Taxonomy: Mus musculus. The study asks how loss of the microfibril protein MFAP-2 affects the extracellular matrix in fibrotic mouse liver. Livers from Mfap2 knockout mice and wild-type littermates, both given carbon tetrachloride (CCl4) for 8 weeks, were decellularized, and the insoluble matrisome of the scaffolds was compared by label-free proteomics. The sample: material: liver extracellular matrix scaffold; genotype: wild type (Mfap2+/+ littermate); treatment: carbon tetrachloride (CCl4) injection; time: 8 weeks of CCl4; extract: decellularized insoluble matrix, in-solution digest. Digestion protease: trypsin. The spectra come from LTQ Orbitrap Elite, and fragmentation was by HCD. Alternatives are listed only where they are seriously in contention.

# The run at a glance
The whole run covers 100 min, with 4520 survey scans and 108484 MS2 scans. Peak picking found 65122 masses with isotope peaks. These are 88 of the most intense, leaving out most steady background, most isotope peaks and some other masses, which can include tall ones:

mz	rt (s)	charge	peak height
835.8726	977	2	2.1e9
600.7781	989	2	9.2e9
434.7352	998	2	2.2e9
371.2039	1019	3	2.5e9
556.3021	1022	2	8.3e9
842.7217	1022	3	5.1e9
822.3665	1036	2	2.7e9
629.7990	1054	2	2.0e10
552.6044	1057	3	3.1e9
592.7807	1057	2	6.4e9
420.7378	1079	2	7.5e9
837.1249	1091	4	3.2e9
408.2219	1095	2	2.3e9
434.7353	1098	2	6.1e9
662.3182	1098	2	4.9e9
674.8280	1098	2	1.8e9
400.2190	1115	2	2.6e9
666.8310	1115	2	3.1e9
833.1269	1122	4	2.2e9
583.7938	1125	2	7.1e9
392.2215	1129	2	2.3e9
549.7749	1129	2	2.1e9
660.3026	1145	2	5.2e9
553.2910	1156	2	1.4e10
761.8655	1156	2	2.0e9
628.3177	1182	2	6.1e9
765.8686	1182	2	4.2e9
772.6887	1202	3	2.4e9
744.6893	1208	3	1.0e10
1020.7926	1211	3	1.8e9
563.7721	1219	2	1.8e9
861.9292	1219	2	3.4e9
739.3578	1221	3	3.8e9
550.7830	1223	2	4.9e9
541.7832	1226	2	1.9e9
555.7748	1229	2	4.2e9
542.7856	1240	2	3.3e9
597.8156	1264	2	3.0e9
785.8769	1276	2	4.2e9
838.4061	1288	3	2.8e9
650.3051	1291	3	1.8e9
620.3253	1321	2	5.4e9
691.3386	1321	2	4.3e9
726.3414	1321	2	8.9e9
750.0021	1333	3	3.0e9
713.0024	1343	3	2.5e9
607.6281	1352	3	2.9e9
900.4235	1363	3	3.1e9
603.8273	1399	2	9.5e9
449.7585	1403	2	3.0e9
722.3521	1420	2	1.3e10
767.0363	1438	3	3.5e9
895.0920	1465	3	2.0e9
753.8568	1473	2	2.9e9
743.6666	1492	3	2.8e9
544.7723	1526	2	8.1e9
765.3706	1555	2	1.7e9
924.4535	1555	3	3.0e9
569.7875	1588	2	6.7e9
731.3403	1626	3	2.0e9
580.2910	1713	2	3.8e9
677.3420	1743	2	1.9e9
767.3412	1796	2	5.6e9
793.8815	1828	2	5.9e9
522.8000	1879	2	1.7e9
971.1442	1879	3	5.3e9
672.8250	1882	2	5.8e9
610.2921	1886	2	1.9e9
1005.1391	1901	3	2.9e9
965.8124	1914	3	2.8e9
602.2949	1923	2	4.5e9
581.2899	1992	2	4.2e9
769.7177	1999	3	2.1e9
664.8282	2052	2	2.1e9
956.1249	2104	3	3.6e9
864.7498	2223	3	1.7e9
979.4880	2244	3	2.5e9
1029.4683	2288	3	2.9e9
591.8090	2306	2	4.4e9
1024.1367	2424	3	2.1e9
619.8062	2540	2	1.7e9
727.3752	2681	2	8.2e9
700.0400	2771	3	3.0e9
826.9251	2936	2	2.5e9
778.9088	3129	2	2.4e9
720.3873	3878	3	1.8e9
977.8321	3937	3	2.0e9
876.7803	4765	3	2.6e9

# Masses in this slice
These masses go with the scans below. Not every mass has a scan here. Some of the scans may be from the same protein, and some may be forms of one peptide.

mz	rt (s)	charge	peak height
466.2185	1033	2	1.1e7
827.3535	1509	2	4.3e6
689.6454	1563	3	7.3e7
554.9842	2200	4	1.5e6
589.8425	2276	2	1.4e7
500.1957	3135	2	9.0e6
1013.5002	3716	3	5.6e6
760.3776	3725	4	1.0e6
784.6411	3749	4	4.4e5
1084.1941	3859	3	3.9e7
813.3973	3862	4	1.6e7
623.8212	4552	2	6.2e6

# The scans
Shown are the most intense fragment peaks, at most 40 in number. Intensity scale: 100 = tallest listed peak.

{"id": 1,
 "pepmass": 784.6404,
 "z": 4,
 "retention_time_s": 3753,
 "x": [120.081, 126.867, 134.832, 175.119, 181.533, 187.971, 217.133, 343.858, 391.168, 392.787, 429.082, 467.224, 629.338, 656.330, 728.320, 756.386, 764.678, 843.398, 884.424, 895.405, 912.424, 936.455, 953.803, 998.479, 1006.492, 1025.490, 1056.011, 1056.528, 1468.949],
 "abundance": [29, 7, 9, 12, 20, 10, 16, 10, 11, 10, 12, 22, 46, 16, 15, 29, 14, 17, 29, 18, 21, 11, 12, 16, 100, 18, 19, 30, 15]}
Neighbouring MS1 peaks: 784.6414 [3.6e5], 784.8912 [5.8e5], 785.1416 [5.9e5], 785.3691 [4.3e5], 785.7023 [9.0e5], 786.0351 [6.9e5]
Putative IDs:
* PSPGQPSNFIVPFQEQAWQRPDGQPATR (90%)
Peaks accounted for: 1006.492 (y17²⁺); 629.338 (y6); 884.424 (y15²⁺); 120.081 (F immonium); 467.224 (b5); 912.424 (b9); 1056.011 (y18²⁺); 895.405 (b9-NH3); 1025.490 (b10); 656.330 (y11²⁺); 175.119 (y1)

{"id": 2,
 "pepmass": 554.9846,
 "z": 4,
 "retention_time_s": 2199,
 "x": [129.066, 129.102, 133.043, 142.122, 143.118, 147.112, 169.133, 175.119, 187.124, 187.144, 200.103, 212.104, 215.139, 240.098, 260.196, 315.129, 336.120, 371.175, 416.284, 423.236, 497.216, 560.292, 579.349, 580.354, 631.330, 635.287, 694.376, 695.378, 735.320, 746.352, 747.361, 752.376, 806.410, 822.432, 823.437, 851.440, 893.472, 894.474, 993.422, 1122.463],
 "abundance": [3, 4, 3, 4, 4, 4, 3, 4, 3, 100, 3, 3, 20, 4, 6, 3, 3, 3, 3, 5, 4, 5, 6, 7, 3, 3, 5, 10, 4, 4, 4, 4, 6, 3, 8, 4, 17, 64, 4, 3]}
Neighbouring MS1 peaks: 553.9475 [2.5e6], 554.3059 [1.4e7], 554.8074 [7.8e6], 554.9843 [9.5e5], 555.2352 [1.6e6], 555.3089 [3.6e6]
Putative IDs:
* C[Carbamidomethyl]PIGYSGLSC[Carbamidomethyl]ESC[Carbamidomethyl]DAHFTR (90%)
Peaks accounted for: 560.292 (y4); 423.236 (y3); 993.422 (y8); 735.320 (b7); 746.352 (y6); 175.119 (y1); 497.216 (y8²⁺); 371.175 (b3); 631.330 (y5); 133.043 (a1); 1122.463 (y9)
Probably co-isolated: TIAQDYGVLK, charge 2, m/z 554.31; its peaks: 147.112 (y1); 215.139 (b2); 260.196 (y2); 416.284 (y4); 579.349 (y5); 694.376 (y6); 822.432 (y7); 893.472 (y8)

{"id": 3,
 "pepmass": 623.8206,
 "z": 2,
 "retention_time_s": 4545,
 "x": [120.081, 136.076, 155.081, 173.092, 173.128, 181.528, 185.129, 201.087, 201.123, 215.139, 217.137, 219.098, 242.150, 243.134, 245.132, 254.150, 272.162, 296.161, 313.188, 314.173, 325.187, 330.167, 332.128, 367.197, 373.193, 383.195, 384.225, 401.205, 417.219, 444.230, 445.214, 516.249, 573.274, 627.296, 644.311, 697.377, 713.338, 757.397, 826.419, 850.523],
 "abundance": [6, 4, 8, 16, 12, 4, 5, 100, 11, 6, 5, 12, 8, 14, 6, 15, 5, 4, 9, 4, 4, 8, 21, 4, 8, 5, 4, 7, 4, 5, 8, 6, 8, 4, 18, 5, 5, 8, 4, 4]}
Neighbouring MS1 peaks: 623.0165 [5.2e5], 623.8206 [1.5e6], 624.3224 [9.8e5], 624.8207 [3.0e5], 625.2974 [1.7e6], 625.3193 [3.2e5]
Putative IDs:
* AEMLQALASLEA (99%)
Peaks accounted for: 201.087 (b2); 332.128 (b3); 644.311 (b6); 173.092 (a2); 254.150 (int. LAS-H2O); 243.134 (int. LE); 173.128 (int. SL-CO); 219.098 (y2); 201.123 (int. SL); 313.188 (int. LQA); 330.167 (int. SLE); 757.397 (b7); 445.214 (b4); 373.193 (int. MLQ); 573.274 (b5); 242.150 (int. LQ); 401.205 (y4-H2O); 215.139 (int. LE-CO); 245.132 (int. ML); 217.137 (int. ML-CO); 444.230 (int. MLQA); 272.162 (int. LAS); 185.129 (int. AL); 314.173 (y3-H2O); 384.225 (int. QALA); 417.219 (a4)

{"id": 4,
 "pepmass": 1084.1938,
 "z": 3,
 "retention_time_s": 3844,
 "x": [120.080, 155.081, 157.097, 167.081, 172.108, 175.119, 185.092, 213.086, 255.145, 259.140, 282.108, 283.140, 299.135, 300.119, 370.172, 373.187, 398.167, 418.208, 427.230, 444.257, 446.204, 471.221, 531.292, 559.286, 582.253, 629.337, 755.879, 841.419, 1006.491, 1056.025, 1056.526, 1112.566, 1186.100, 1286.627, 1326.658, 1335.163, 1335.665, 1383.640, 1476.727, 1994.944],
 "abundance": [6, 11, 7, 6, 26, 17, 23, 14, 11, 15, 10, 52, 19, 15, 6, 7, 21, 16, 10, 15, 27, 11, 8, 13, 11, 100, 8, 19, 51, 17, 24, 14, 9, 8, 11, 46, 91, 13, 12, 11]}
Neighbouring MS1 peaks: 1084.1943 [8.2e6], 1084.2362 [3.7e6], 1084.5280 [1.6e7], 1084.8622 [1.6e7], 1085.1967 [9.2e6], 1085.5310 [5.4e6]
Compared with scan 1, this peptide measures about 115.03 Da heavier. The peaks in common include scan 1's y1, y6, y17²⁺ and y18²⁺. Shifted by that mass: that scan's b5 to 582.253 (b6 here).
Putative IDs:
* DPSPGQPSNFIVPFQEQAWQRPDGQPATR (90%)
Peaks accounted for: 629.337 (y6); 1335.665 (y23²⁺ 13C); 283.140 (int. PGQ); 1006.491 (y17²⁺); 1335.163 (y23²⁺); 446.204 (int. PSNF); 1056.526 (y18²⁺ 13C); 185.092 (a2); 398.167 (int. PDGQ); 841.419 (y8); 299.135 (int. PSN); 175.119 (y1); 1056.025 (y18²⁺); 300.119 (b3); 444.257 (y4); 259.140 (y2-NH3); 213.086 (b2); 1112.566 (y19²⁺); 559.286 (int. PSNFI); 1326.658 (y23-NH3²⁺); 1994.944 (y17-NH3); 582.253 (b6); 155.081 (int. PG); 427.230 (y4-NH3); 282.108 (b3-H2O); 1186.100 (y20²⁺); 1286.627 (y22²⁺); 755.879 (y13²⁺); 373.187 (int. PFQ); 370.172 (int. SPGQ); 120.080 (F immonium)

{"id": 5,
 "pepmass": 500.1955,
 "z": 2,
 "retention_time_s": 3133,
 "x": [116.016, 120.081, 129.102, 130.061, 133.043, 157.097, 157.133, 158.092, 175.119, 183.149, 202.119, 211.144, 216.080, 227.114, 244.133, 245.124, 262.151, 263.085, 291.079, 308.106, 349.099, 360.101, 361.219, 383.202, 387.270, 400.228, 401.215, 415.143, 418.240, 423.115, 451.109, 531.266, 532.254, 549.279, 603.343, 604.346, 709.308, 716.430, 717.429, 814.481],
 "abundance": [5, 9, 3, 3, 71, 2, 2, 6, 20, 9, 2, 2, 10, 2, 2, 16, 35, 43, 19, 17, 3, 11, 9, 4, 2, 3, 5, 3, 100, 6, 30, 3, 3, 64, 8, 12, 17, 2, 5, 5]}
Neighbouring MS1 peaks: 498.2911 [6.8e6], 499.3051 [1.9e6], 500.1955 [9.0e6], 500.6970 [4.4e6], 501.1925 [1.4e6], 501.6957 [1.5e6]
Putative IDs:
* C[Pyro-carbamidomethyl]FC[Carbamidomethyl]MGVSR (75%)
Peaks accounted for: 418.240 (y4); 133.043 (C(cam) immonium); 549.279 (y5); 263.085 (a2); 262.151 (y2); 451.109 (b3); 175.119 (y1); 291.079 (b2); 709.308 (y6); 308.106 (int. FC[Carbamidomethyl]); 245.124 (y2-NH3); 361.219 (y3); 120.081 (F immonium); 158.092 (y1-NH3); 423.115 (a3); 116.016 (a1); 401.215 (y4-NH3); 532.254 (y5-NH3); 349.099 (int. C[Carbamidomethyl]MG); 129.102 (int. GV-CO); 400.228 (y4-H2O); 531.266 (y5-H2O); 157.097 (int. GV)

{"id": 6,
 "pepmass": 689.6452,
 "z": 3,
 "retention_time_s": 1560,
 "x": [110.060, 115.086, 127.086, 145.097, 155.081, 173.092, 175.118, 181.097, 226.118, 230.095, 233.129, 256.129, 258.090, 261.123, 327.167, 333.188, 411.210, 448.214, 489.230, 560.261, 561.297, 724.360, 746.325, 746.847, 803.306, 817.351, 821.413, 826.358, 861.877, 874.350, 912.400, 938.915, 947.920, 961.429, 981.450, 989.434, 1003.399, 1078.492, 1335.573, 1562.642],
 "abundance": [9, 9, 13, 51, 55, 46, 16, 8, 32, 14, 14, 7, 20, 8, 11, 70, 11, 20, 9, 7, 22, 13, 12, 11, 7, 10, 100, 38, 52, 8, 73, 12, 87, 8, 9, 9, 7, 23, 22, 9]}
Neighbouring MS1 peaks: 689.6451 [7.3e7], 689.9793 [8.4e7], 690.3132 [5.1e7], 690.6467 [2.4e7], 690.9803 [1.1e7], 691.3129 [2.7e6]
Putative IDs:
* ATATAC[Carbamidomethyl]RPC[Carbamidomethyl]PC[Carbamidomethyl]PYIDASR (99%)
Peaks accounted for: 821.413 (y7); 947.920 (y16²⁺); 912.400 (y15²⁺); 333.188 (y3); 155.081 (b2-H2O); 861.877 (y14²⁺); 145.097 (a2); 173.092 (b2); 826.358 (y13²⁺); 226.118 (b3-H2O); 1078.492 (y9); 561.297 (y5); 1335.573 (y11); 258.090 (int. PC[Carbamidomethyl]); 448.214 (y4); 175.118 (y1); 230.095 (int. PC[Carbamidomethyl]-CO); 233.129 (int. PY-CO); 724.360 (y6); 938.915 (y16-H2O²⁺); 327.167 (b4-H2O); 411.210 (y7²⁺); 817.351 (y13-H2O²⁺); 989.434 (b9); 981.450 (y8); 489.230 (int. PYID); 961.429 (a9); 261.123 (int. PY)

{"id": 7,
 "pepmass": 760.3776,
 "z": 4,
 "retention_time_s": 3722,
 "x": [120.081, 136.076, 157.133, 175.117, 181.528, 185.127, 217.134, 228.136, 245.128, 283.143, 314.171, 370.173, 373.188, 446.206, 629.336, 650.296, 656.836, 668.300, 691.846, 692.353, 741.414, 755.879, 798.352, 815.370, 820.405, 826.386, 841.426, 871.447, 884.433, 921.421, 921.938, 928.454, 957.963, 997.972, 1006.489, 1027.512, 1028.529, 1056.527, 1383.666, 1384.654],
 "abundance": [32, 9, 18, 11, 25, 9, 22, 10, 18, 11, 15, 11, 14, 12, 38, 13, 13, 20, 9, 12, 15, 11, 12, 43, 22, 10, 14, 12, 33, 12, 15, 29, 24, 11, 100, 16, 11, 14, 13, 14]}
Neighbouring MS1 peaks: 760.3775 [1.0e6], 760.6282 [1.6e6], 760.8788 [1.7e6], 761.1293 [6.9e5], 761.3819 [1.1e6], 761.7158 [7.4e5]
Compared with scan 1, this peptide measures about 97.05 Da lighter. Shared peaks include scan 1's y1, y6, y15²⁺ and y17²⁺. Shifted by that mass: that scan's b5 to 370.173 (b4 here), b9 to 815.370 (b8 here), b10 to 928.454 (b9 here).
Putative IDs:
* SPGQPSNFIVPFQEQAWQRPDGQPATR (95%)
Peaks accounted for: 1006.489 (y17²⁺); 815.370 (b8); 629.336 (y6); 884.433 (y15²⁺); 120.081 (F immonium); 928.454 (b9); 957.963 (y16²⁺); 217.134 (int. PF-CO); 820.405 (y14²⁺); 668.300 (b7); 245.128 (int. PF); 1027.512 (b10); 373.188 (int. PFQ); 841.426 (y8); 650.296 (b7-H2O); 692.353 (y12²⁺ 13C); 446.206 (int. PSNF); 175.117 (y1); 997.972 (y17-NH3²⁺); 755.879 (y13²⁺); 370.173 (b4); 283.143 (int. PGQ); 691.846 (y12²⁺)

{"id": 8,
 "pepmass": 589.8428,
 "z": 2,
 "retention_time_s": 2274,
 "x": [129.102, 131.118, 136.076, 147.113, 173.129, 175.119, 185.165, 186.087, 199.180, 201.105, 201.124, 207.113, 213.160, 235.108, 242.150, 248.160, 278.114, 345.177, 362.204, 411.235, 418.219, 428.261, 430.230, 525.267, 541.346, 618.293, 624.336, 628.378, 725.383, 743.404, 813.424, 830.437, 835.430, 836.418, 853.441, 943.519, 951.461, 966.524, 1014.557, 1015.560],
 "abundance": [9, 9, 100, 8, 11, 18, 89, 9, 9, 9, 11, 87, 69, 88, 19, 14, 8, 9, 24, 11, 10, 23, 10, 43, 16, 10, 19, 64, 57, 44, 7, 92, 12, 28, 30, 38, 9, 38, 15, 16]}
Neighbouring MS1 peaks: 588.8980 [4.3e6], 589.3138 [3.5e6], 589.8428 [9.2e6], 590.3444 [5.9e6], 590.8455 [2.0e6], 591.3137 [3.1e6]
Putative IDs:
* VLLQTVYNTK (99%)
Peaks accounted for: 136.076 (Y immonium); 185.165 (a2); 213.160 (b2); 725.383 (y6); 525.267 (y4); 966.524 (y8); 853.441 (y7); 836.418 (y7-NH3); 362.204 (y3); 624.336 (y5); 242.150 (int. LQ); 1015.560 (b9-H2O 13C); 1014.557 (b9-H2O); 248.160 (y2); 835.430 (y7-H2O); 201.124 (int. TV); 173.129 (int. TV-CO); 418.219 (y7-H2O²⁺); 345.177 (y3-NH3); 129.102 (y1-H2O); 147.113 (y1); 278.114 (int. YN)

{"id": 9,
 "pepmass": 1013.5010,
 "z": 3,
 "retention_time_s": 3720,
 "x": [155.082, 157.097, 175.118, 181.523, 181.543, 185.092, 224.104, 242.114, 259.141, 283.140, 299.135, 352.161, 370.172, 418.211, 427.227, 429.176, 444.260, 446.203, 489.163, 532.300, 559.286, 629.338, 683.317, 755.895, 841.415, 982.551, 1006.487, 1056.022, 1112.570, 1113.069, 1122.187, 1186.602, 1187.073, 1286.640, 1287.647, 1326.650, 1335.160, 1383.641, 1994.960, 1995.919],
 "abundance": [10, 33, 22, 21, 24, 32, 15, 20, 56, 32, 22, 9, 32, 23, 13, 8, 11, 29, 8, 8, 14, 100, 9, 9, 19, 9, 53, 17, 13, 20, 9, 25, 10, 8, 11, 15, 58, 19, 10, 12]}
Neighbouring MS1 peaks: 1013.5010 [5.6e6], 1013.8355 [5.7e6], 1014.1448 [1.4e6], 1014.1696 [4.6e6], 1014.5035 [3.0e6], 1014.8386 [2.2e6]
The same neutral mass as scan 7, at another charge and at about the same time. The peaks in common include that scan's b4, y1, y6, y8 and y17²⁺.
Putative IDs:
* SPGQPSNFIVPFQEQAWQRPDGQPATR (90%)
Peaks accounted for: 629.338 (y6); 1335.160 (y23²⁺); 259.141 (y2-NH3); 1006.487 (y17²⁺); 157.097 (a2); 370.172 (b4); 283.140 (int. PGQ); 185.092 (b2); 446.203 (int. PSNF); 175.118 (y1); 299.135 (int. PSN); 1113.069 (y19²⁺ 13C); 242.114 (b3); 841.415 (y8); 1056.022 (y18²⁺); 1326.650 (y23-NH3²⁺); 224.104 (b3-H2O); 559.286 (int. PSNFI); 427.227 (y4-NH3); 1112.570 (y19²⁺); 444.260 (y4); 155.082 (int. PG); 1994.960 (y17-NH3); 352.161 (b4-H2O); 1286.640 (y22²⁺)

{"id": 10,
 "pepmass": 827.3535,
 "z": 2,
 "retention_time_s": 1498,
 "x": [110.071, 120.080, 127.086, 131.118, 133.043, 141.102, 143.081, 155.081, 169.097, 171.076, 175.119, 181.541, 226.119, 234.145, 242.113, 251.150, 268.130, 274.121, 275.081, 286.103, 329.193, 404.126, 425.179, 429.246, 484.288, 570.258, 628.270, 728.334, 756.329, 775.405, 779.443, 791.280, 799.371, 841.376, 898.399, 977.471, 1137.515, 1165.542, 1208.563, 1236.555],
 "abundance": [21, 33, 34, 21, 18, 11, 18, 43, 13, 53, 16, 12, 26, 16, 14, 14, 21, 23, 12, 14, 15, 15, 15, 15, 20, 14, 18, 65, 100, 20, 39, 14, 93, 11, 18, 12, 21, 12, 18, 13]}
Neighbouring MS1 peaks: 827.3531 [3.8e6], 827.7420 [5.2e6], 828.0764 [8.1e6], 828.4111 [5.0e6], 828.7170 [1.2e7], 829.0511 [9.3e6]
Putative IDs:
* LC[Carbamidomethyl]NEC[Carbamidomethyl]SDGSFHLSK (90%)
Peaks accounted for: 120.080 (F immonium); 274.121 (b2); 1137.515 (y10); 110.071 (H immonium); 775.405 (y7); 484.288 (y4); 133.043 (C(cam) immonium); 234.145 (y2); 977.471 (y9)

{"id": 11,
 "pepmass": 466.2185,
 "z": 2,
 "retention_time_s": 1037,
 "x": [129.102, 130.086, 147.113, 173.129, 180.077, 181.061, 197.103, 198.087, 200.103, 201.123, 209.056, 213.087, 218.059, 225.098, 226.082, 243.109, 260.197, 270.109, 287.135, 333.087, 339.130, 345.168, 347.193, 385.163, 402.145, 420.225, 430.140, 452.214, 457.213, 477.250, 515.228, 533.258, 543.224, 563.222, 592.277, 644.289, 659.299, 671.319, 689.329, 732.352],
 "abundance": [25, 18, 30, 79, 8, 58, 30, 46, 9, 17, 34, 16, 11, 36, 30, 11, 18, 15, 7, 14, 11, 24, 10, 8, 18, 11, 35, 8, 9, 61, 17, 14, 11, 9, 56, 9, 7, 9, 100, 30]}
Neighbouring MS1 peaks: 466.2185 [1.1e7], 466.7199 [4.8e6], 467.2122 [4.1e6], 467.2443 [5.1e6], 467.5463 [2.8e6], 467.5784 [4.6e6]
Putative IDs:
* QNPDGC[Carbamidomethyl]LK (99%)
Peaks accounted for: 689.329 (y6); 477.250 (y4); 592.277 (y5); 225.098 (b2-H2O); 430.140 (int. PDGC[Carbamidomethyl]); 147.113 (y1); 226.082 (b2-NH3); 129.102 (y1-H2O); 345.168 (y6²⁺); 130.086 (y1-NH3); 260.197 (y2); 213.087 (int. PD); 270.109 (int. PDG); 333.087 (int. DGC[Carbamidomethyl]); 243.109 (b2); 218.059 (int. GC[Carbamidomethyl]); 543.224 (int. PDGC[Carbamidomethyl]L); 420.225 (y3); 671.319 (y6-H2O); 457.213 (parent-H2O²⁺)

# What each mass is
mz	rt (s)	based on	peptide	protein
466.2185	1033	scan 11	QNPDGC[Carbamidomethyl]LK	Hspg2
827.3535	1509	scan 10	LC[Carbamidomethyl]NEC[Carbamidomethyl]SDGSFHLSK	Hspg2
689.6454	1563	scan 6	ATATAC[Carbamidomethyl]RPC[Carbamidomethyl]PC[Carbamidomethyl]PYIDASR	Hspg2
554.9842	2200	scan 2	C[Carbamidomethyl]PIGYSGLSC[Carbamidomethyl]ESC[Carbamidomethyl]DAHFTR	Hspg2
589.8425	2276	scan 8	VLLQTVYNTK	Hspg2
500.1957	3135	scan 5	C[Pyro-carbamidomethyl]FC[Carbamidomethyl]MGVSR (uncertain)	Hspg2, if the peptide is right
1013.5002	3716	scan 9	SPGQPSNFIVPFQEQAWQRPDGQPATR	Hspg2
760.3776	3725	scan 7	SPGQPSNFIVPFQEQAWQRPDGQPATR	Hspg2
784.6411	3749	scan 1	PSPGQPSNFIVPFQEQAWQRPDGQPATR	Hspg2
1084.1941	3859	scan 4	DPSPGQPSNFIVPFQEQAWQRPDGQPATR	Hspg2
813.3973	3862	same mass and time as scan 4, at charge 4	DPSPGQPSNFIVPFQEQAWQRPDGQPATR	Hspg2
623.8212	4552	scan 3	AEMLQALASLEA	Hspg2

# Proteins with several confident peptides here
- Scans 1, 2, 3, 4, 6, 7, 8, 9, 10 and 11: 9 peptides of Basement membrane-specific heparan sulfate proteoglycan core protein (Hspg2, E9PZ16). These scans cover residues 680-701, 733-751, 806-823, 902-923 and 1046-1074 of its 4383 residues. Scan 5 may belong here too.